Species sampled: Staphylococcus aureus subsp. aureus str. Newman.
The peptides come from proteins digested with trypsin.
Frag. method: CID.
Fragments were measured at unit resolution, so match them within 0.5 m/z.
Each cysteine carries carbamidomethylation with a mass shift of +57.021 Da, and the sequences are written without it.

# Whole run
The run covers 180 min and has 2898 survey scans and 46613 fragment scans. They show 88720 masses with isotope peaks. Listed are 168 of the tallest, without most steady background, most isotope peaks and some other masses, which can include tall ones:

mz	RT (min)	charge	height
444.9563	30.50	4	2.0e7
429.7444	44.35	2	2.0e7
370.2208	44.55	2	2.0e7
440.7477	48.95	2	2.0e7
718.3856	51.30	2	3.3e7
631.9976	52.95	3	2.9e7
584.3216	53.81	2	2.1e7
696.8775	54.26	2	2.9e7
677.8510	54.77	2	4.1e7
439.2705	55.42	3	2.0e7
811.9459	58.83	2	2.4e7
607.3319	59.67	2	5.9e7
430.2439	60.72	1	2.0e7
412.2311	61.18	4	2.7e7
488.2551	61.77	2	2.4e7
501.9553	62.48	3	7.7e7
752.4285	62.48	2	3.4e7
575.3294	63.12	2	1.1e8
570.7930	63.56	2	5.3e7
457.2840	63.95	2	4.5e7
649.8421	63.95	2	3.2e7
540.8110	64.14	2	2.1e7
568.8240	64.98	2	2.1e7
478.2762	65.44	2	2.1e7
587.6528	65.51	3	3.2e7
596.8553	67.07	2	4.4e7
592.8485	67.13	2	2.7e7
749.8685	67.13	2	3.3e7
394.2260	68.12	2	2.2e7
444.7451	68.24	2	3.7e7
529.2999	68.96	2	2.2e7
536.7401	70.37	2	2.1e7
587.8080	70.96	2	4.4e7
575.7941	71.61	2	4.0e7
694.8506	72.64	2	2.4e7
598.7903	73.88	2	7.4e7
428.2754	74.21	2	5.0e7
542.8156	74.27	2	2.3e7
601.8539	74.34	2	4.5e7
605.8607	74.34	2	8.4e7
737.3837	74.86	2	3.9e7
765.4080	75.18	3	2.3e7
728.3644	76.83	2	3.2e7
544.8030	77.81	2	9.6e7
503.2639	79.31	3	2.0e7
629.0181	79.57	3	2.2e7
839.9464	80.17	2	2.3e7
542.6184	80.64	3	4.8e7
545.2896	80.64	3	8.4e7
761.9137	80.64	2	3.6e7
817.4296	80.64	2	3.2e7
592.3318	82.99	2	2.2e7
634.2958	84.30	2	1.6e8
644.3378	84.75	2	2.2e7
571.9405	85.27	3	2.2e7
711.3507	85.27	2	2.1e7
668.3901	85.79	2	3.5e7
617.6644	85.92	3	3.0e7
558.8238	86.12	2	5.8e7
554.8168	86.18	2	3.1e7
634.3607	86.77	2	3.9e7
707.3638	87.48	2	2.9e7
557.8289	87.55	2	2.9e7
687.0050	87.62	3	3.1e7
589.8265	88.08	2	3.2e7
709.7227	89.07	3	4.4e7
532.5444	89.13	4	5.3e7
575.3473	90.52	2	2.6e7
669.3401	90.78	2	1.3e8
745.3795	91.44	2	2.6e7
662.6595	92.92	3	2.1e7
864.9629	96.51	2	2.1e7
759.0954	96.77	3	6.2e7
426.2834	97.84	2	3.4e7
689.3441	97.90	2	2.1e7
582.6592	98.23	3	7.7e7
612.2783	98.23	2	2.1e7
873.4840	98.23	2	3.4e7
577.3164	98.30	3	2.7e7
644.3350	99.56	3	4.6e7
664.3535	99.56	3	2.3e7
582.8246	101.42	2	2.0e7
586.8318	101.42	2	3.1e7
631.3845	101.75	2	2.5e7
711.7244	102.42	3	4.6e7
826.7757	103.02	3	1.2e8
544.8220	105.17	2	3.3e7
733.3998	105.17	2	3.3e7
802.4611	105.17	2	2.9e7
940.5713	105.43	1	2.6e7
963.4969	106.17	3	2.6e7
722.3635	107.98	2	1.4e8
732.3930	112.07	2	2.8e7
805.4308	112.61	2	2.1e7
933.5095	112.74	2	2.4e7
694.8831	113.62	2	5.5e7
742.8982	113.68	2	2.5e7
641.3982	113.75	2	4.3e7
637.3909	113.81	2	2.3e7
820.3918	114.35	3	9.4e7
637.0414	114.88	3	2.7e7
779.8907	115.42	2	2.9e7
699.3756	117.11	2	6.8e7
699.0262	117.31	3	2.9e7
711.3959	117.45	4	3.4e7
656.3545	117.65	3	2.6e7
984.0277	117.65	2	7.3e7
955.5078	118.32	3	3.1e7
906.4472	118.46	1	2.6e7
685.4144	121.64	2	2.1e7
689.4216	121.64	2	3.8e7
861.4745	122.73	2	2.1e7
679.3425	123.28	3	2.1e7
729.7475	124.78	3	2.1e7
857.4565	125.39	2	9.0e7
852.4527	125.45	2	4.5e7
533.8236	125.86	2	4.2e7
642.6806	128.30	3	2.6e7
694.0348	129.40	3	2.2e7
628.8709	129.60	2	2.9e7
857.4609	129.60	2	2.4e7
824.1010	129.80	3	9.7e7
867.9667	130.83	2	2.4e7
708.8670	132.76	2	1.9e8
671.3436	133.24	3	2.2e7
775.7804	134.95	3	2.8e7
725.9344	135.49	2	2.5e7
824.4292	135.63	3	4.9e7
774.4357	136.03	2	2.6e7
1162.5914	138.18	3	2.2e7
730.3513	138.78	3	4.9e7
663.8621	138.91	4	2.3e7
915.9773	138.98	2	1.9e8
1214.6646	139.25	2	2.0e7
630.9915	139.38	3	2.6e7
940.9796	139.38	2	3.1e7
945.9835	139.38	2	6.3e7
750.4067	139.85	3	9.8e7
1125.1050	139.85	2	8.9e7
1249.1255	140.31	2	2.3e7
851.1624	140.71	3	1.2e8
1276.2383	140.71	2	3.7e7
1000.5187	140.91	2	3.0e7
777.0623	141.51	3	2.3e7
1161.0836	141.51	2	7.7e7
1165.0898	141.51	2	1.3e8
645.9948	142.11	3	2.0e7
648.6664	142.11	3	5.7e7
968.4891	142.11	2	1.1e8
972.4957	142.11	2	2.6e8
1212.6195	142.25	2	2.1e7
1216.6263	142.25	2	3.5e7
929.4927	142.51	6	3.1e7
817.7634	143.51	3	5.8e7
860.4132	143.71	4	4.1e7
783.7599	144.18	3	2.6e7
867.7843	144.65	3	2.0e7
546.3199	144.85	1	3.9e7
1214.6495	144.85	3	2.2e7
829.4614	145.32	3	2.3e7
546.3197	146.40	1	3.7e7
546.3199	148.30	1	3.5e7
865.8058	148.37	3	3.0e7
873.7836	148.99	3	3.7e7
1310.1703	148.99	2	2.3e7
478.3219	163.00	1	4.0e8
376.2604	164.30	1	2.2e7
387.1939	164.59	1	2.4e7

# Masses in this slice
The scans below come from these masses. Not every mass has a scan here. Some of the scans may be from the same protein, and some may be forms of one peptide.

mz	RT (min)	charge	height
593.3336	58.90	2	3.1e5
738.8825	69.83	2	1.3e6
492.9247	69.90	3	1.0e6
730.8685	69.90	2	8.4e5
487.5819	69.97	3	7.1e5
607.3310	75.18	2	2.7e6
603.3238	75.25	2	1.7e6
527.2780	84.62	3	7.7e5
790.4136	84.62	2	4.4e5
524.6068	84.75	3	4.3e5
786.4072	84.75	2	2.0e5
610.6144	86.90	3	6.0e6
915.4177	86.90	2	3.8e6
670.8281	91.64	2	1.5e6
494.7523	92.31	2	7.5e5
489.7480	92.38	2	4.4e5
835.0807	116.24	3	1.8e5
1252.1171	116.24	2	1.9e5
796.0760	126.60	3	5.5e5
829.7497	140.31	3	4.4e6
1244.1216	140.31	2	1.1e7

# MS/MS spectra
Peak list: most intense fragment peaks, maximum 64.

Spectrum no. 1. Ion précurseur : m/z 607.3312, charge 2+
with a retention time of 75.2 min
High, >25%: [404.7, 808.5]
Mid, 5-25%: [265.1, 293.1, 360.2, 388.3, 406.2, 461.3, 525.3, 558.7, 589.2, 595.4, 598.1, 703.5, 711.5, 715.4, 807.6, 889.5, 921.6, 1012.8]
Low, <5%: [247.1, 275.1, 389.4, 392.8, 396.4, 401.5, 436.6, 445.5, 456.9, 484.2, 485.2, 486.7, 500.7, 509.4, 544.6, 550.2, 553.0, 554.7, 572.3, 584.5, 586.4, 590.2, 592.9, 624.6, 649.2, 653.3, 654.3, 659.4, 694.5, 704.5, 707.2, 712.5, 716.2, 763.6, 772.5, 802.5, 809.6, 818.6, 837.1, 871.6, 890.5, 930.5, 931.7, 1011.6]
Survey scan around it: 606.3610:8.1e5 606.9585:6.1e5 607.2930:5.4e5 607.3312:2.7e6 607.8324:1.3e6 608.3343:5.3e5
Ions assigned:
y4	396.4
y5 +E	525.3
y7 +SV	711.5
y8 +P	808.5
y8++	404.7
y9 +I	921.6
b2 +EY	293.1
b3 +I	406.2
b8	889.5
b2-H2O	275.1
b3-H2O	388.3
a2	265.1
b3-H2O iso1	389.4
y7 iso1	712.5
y8 iso1	809.6
b8 iso1	890.5
Proposed sequence: EYIPSVEAGLK(+8)
Probability: 99%

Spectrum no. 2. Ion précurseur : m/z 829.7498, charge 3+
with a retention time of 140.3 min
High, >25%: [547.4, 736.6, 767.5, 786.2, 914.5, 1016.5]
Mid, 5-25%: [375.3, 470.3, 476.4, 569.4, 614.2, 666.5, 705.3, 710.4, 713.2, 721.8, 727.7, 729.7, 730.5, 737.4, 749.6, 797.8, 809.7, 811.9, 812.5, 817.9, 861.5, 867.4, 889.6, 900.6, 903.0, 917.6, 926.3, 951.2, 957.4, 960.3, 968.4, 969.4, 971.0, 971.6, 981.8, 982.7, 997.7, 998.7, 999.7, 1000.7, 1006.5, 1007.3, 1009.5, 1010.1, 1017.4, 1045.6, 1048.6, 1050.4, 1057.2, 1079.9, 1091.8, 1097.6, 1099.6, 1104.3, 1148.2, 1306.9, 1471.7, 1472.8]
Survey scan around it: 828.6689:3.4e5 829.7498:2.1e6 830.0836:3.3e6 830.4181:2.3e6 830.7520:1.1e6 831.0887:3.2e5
Ions assigned:
y3 +SLR	375.3
y4 +T	476.4
y5 +A	547.4
y6 +Y	710.4
y7 +G	767.5
y8 +F	914.5
y9 +M	1045.6
y13	1471.7
y13++	736.6
y14++ +V	786.2
y15++ +Y	867.4
y16++ +A	903.0
y17++ +N	960.3
y18++ +V	1009.5
b5	470.3
b6 +V	569.4
b9 +NAY	917.6
b10 +V	1016.5
b12++ +PL	614.2
b17++	889.6
b18++ +Y	971.0
b19++ +A	1006.5
b20++ +T	1057.2
y7-H2O	749.6
y17-H2O++	951.2
b7-NH3	666.5
b8-NH3	737.4
b9-NH3	900.6
b19-H2O++	997.7
b21-H2O++	1091.8
b22-H2O++	1148.2
b10 iso1	1017.4
y13 iso1	1472.8
Proposed sequence: GNAQVVNAYVPLSEMFGYATSLR
Probability: 99%

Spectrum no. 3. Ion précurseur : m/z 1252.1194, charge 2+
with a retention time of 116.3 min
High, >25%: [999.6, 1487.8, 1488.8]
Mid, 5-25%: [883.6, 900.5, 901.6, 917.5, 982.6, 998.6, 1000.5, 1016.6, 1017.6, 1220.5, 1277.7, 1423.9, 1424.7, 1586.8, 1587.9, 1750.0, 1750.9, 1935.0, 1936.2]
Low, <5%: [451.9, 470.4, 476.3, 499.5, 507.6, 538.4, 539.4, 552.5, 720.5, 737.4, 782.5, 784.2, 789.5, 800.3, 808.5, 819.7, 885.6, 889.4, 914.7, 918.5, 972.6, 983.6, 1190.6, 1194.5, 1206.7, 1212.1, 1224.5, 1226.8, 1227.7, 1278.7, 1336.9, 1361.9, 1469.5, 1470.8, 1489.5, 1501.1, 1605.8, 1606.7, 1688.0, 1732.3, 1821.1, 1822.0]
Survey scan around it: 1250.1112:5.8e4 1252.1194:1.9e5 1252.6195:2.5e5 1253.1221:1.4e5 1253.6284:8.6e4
Compared with scan 2, the neutral mass is about 16.00 Da heavier. Recurring here: that scan's b5, b9, b10 and y4. Moved by the same mass: that scan's y13 to 1487.8.
Ions assigned:
y4	476.3
y10	1190.6
y11 +S	1277.7
y13 +PL	1487.8
y14 +V	1586.8
y15 +Y	1750.0
y16 +A	1821.1
y17 +N	1935.0
b5	470.4
b9	917.5
b10 +V	1016.6
b12 +PL	1226.8
y13-NH3	1470.8
b6-NH3	552.5
b8-NH3	737.4
b9-NH3	900.5
b10-H2O	998.6
b10-NH3	999.6
b9-NH3 iso1	901.6
b9 iso1	918.5
b10-NH3 iso1	1000.5
y11 iso1	1278.7
y13 iso1	1488.8
y14 iso1	1587.9
y15 iso1	1750.9
y16 iso1	1822.0
y17 iso1	1936.2
Proposed sequence: GNAQVVNAYVPLSEM(ox)FGYATSLR
Probability: 90%

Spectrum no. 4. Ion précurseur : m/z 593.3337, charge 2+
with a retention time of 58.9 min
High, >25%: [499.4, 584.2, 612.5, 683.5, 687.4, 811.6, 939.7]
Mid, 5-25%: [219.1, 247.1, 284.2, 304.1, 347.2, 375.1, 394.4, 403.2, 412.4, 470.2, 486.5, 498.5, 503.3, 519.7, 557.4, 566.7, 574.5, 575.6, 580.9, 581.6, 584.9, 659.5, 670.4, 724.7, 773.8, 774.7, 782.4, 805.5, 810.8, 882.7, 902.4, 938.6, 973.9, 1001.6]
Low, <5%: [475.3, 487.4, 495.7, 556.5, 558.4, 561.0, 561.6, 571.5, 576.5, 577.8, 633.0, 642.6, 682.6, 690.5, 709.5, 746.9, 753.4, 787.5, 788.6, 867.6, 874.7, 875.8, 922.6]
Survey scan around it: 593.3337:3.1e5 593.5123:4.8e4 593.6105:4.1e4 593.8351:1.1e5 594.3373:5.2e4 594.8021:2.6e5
Ions assigned:
y2 +VR(+10)	284.2
y3 +Q	412.4
y4 +S	499.4
y5 +I	612.5
y6 +A	683.5
y7 +Q	811.6
y8 +A	882.7
y9 +G	939.7
y10++ +V	519.7
b2 +FV	247.1
b3 +G	304.1
b4 +A	375.1
b5 +Q	503.3
b6 +A	574.5
b7 +I	687.4
b8 +S	774.7
b9 +Q	902.4
b10 +V	1001.6
y3-H2O	394.4
y9-NH3	922.6
b6-H2O	556.5
b6-NH3	557.4
b7-NH3	670.4
a2	219.1
a4	347.2
a5	475.3
a7	659.5
parent-H2O++	584.2
Proposed sequence: FVGAQAISQVR(+10)
Probability: 99%

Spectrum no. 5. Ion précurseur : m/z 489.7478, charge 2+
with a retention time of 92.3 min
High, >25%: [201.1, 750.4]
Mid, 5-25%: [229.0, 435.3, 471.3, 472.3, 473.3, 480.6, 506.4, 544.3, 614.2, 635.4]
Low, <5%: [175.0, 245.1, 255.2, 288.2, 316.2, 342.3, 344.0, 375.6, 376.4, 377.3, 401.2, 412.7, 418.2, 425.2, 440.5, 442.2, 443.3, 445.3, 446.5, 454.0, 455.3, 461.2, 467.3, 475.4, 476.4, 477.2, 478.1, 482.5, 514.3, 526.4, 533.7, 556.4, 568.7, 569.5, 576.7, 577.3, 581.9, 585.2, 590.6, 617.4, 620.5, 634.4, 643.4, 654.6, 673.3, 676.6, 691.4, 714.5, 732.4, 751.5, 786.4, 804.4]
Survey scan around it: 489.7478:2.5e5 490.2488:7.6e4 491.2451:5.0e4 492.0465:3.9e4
Ions assigned:
y2 +LR	288.2
y3 +F	435.3
y4 +A	506.4
y5 +E	635.4
y6 +D	750.4
b2 +DI	229.0
b3 +D	344.0
b4 +E	473.3
b5 +A	544.3
b6 +F	691.4
b7 +L	804.4
y6-H2O	732.4
a2	201.1
a3	316.2
a4	445.3
parent-H2O++	480.6
y6 iso1	751.5
Proposed sequence: DIDEAFLR
Probability: 99%

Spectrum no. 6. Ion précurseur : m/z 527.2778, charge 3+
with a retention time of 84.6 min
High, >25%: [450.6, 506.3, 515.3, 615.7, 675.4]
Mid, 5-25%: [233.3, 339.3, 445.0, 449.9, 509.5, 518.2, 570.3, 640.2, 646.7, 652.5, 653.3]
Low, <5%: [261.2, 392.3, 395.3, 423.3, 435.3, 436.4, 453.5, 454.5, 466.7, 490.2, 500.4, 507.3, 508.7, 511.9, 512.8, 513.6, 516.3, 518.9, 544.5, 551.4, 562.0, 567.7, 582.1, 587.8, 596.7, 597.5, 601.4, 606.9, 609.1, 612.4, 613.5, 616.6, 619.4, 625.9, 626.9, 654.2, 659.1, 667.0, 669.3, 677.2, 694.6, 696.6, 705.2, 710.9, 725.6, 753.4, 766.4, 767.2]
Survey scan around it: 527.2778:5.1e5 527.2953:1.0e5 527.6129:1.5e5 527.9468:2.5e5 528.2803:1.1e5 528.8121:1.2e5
Ions assigned:
y7++	449.9
y8++ +L	506.3
y9++ +Q	570.3
y11++ +PL	675.4
y11+++	450.6
y11-H2O+++ or y11-NH3+++	445.0
Proposed sequence: ETPLQLDHYLSQK(+8)
Probability: 99%

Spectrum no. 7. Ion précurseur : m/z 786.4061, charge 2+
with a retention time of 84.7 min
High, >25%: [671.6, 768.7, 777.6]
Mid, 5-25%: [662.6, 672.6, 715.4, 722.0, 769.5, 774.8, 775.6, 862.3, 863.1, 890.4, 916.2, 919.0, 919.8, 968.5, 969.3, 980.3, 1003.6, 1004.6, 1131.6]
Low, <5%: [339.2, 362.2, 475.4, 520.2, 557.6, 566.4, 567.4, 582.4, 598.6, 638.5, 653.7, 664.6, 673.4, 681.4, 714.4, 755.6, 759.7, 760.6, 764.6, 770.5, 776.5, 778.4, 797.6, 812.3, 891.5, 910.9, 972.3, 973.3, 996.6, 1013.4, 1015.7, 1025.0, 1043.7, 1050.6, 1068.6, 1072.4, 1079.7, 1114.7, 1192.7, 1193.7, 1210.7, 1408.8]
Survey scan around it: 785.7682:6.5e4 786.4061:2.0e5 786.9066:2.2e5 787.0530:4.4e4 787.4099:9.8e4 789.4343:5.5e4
Ions assigned:
y3 +SQK	362.2
y4 +L	475.4
y5 +Y	638.5
y6 +H	775.6
y7 +D	890.4
y8 +L	1003.6
y9 +Q	1131.6
y11++ +PL	671.6
b7	797.6
b10 +HYL	1210.7
y9-NH3	1114.7
b9-H2O	1079.7
b10-H2O	1192.7
b12-NH3	1408.8
parent-H2O++	777.6
y6 iso1	776.5
y7 iso1	891.5
y8 iso1	1004.6
Proposed sequence: ETPLQLDHYLSQK
Probability: 99%

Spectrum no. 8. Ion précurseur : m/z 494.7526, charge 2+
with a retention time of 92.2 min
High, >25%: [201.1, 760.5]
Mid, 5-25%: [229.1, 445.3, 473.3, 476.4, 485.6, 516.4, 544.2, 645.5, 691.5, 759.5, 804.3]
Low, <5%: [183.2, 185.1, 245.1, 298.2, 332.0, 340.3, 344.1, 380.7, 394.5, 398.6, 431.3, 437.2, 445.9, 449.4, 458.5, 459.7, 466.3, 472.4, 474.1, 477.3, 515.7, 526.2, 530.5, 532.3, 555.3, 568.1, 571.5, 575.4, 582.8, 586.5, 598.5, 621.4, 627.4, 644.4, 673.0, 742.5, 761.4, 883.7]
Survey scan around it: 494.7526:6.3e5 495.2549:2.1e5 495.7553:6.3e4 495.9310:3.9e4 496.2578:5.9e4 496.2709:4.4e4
Compared with scan 5, this peptide measures about 10.01 Da heavier. Shared peaks include scan 5's b2, b3, b4, b5, b6 and b7. Moved by the same mass: scan 5's y2 to 298.2, y3 to 445.3, y4 to 516.4, y5 to 645.5, y6 to 760.5.
Ions assigned:
y1 +R(+10)	185.1
y2 +L	298.2
y3 +F	445.3
y4 +A	516.4
y5 +E	645.5
y6 +D	760.5
y6++	380.7
b2 +DI	229.1
b3 +D	344.1
b4 +E	473.3
b5 +A	544.2
b6 +F	691.5
b7 +L	804.3
y6-H2O	742.5
a2	201.1
parent-H2O++	485.6
b4 iso1	474.1
y6 iso1	761.4
Proposed sequence: DIDEAFLR(+10)
Probability: 99%

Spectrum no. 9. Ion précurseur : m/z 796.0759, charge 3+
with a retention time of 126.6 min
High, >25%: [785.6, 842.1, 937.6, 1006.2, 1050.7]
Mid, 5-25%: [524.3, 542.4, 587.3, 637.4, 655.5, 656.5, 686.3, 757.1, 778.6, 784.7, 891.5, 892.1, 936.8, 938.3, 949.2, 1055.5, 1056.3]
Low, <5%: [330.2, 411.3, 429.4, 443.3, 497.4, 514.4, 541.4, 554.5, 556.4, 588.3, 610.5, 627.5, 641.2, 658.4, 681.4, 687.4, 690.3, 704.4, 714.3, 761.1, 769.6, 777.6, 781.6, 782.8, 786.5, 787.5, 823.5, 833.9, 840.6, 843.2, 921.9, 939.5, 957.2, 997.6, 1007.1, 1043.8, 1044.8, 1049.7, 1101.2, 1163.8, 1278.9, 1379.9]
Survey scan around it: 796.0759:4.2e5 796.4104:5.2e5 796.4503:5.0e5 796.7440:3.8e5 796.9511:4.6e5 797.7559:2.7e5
Ions assigned:
y12++	757.1
y13++ +G	785.6
y14++ +L	842.1
y15++ +V	891.5
y16++ +D	949.2
y17++ +N	1006.2
y18++ +V	1055.5
b6	704.4
b15++	840.6
y4-H2O	542.4
y5-NH3	690.3
b5-H2O	587.3
b6-H2O	686.3
b10-H2O++	541.4
Proposed sequence: EFVNDVLGPQDDITK(+8)FEYLK(+8)
Probability: 99%

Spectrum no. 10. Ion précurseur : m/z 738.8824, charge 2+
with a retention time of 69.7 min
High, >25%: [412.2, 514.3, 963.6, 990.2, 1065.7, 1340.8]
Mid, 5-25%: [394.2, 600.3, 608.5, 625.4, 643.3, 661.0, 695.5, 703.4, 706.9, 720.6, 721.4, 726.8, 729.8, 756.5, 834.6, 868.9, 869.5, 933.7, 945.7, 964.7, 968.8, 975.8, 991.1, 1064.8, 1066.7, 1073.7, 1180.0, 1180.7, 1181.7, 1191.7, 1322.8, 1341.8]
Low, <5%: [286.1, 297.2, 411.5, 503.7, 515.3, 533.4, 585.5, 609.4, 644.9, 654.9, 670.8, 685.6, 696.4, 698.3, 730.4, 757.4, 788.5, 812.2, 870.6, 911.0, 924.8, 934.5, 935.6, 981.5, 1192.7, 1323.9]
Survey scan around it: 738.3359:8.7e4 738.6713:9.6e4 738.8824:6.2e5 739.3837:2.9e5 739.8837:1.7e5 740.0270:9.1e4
Ions assigned:
y2 +MK(+8)	286.1
y4 +PM	514.3
y5 +E	643.3
y6 +L	756.5
y7 +I	869.5
y9 +PV	1065.7
y9++	533.4
y10 +D	1180.7
y11 +C	1340.8
b2 +K(+8)C	297.2
b3 +D	412.2
b5 +PV	608.5
b6 +I	721.4
b7 +L	834.6
b8 +E	963.6
b10 +PM	1191.7
b11 +M	1322.8
y5-H2O	625.4
b3-H2O	394.2
b6-H2O	703.4
b8-H2O	945.7
parent-H2O++	729.8
y4 iso1	515.3
b5 iso1	609.4
y6 iso1	757.4
y7 iso1	870.6
b8 iso1	964.7
y9 iso1	1066.7
y10 iso1	1181.7
b10 iso1	1192.7
b11 iso1	1323.9
y11 iso1	1341.8
Proposed sequence: K(+8)CDPVILEPMMK(+8)
Probability: 99%

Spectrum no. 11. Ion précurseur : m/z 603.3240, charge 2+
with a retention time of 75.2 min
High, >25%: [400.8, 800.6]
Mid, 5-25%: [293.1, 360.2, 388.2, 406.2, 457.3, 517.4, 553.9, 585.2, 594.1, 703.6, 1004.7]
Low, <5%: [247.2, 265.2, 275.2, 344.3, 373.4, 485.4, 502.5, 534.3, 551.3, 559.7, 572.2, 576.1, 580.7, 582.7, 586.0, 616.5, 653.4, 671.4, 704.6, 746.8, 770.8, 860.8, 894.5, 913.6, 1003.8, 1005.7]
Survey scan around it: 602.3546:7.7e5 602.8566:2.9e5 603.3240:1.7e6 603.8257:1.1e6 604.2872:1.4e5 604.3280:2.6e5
Relative to scan 1, the neutral mass is about 8.01 Da lighter. Recurring here: scan 1's b2 and b3. Moved by the same mass, divided by the ion's charge: that scan's y5 to 517.4, y7 to 703.6, y8 to 800.6, y8++ to 400.8, y9 to 913.6.
Ions assigned:
y5	517.4
y6 +V	616.5
y7 +S	703.6
y8 +P	800.6
y8++	400.8
y9 +I	913.6
y9++	457.3
b2 +EY	293.1
b3 +I	406.2
b2-H2O	275.2
a2	265.2
y4 or b3-H2O	388.2
parent-H2O++	594.1
y7 iso1	704.6
Proposed sequence: EYIPSVEAGLK
Probability: 99%

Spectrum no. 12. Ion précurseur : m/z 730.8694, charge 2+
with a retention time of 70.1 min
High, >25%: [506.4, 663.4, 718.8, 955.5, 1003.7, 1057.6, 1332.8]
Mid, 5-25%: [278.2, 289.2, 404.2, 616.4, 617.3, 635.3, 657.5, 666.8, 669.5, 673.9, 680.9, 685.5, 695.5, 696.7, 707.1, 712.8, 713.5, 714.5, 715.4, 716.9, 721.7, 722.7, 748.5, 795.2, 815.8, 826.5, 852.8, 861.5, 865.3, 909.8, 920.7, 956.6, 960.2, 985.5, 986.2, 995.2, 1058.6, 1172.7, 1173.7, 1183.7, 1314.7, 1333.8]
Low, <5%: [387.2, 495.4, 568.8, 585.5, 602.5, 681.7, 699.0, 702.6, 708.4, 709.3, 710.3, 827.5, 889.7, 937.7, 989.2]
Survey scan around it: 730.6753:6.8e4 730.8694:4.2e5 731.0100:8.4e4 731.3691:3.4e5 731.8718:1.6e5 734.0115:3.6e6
Ions assigned:
y2 +MK	278.2
y4 +PM	506.4
y5 +E	635.3
y6 +L	748.5
y7 +I	861.5
y9 +PV	1057.6
y10 +D	1172.7
y11 +C	1332.8
y11++	666.8
b2 +KC	289.2
b3 +D	404.2
b6 +PVI	713.5
b7 +L	826.5
b8 +E	955.5
b10 +PM	1183.7
b11 +M	1314.7
y5-H2O	617.3
b3-NH3	387.2
b6-H2O	695.5
a6	685.5
b6 iso1	714.5
b7 iso1	827.5
b8 iso1	956.6
y9 iso1	1058.6
y10 iso1	1173.7
y11 iso1	1333.8
Proposed sequence: KCDPVILEPMMK
Probability: 99%

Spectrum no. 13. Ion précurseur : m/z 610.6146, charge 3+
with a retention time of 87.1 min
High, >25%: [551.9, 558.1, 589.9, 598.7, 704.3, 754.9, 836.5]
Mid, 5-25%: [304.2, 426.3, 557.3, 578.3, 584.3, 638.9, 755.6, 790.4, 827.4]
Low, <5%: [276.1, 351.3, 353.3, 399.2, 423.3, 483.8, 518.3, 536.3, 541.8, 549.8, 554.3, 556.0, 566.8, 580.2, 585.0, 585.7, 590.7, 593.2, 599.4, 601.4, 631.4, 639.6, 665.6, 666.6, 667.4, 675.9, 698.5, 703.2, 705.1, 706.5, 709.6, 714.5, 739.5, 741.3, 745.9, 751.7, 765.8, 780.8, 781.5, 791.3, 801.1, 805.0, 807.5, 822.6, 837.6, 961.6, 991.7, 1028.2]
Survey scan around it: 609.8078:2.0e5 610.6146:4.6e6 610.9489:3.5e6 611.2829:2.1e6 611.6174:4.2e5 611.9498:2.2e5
Ions assigned:
y6	714.5
y9++ +FDH	557.3
y10++ +Y	638.9
y11++ +M	704.3
y12++ +T	754.9
y13++ +Y	836.5
b4	423.3
y13-H2O++	827.4
b3-H2O	304.2
b5-H2O	536.3
Proposed sequence: GTYTMYFDHYAEVPK(+8)
Probability: 99%

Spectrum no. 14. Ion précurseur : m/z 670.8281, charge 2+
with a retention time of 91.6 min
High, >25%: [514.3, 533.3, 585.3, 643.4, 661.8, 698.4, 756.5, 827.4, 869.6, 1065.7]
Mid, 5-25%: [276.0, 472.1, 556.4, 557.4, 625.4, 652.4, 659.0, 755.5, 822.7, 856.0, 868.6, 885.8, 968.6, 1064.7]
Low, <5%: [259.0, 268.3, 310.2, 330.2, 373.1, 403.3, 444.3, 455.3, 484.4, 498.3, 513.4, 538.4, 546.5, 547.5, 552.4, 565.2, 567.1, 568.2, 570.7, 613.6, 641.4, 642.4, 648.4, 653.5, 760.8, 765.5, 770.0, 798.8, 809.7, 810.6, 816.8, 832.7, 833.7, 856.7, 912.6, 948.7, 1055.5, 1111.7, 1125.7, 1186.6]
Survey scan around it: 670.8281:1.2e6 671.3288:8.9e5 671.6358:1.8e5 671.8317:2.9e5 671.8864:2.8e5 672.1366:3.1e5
Compared with scan 10, the neutral mass is about 136.11 Da lighter. The peaks in common include that scan's y4, y5, y6, y7, y9 and y9++. Shifted by that mass: scan 10's b3 to 276.0 (b2 here), b5 to 472.1 (b4 here), b6 to 585.3 (b5 here), b7 to 698.4 (b6 here), b8 to 827.4 (b7 here).
Ions assigned:
y4	514.3
y5 +E	643.4
y6 +L	756.5
y7 +I	869.6
y8 +V	968.6
y9 +P	1065.7
y9++	533.3
b2 +CD	276.0
b3 +P	373.1
b4 +V	472.1
b5 +I	585.3
b6 +L	698.4
b7 +E	827.4
b9 +PM	1055.5
b10 +M	1186.6
y2-H2O	268.3
y5-H2O	625.4
a4	444.3
parent-H2O++	661.8
Proposed sequence: CDPVILEPMMK(+8)
Probability: 99%

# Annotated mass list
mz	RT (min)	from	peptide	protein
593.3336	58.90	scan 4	FVGAQAISQVR(+10)	sdhB
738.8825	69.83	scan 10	K(+8)CDPVILEPMMK(+8)	fusA
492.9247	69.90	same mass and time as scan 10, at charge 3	K(+8)CDPVILEPMMK(+8)	fusA
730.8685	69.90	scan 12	KCDPVILEPMMK	fusA
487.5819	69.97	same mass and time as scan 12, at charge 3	KCDPVILEPMMK	fusA
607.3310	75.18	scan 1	EYIPSVEAGLK(+8)	fusA
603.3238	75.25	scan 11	EYIPSVEAGLK	fusA
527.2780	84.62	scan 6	ETPLQLDHYLSQK(+8)	ilvA
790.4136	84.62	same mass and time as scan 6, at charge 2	ETPLQLDHYLSQK(+8)	ilvA
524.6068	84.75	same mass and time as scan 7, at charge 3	ETPLQLDHYLSQK	ilvA
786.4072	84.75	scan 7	ETPLQLDHYLSQK	ilvA
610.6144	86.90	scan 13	GTYTMYFDHYAEVPK(+8)	fusA
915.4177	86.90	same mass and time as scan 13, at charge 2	GTYTMYFDHYAEVPK(+8)	fusA
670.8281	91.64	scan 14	CDPVILEPMMK(+8)	fusA
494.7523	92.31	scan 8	DIDEAFLR(+10)	ilvA
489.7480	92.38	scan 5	DIDEAFLR	ilvA
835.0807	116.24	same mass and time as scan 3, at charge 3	GNAQVVNAYVPLSEM(ox)FGYATSLR	fusA
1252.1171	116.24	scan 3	GNAQVVNAYVPLSEM(ox)FGYATSLR	fusA
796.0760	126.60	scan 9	EFVNDVLGPQDDITK(+8)FEYLK(+8)	ilvA
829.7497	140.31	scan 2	GNAQVVNAYVPLSEMFGYATSLR	fusA
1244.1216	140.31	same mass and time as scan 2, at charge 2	GNAQVVNAYVPLSEMFGYATSLR	fusA

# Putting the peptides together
- Scans 1, 2, 3, 10, 11, 12, 13 and 14: 5 peptides of Elongation factor G (fusA, P68790). These scans cover residues 536-546, 595-606, 637-659 and 666-680 of its 693 residues.
- Scans 5, 6, 7, 8 and 9: 3 peptides of L-threonine dehydratase biosynthetic IlvA (ilvA, Q99SJ1). These scans cover residues 11-18, 25-37 and 354-373 of its 422 residues.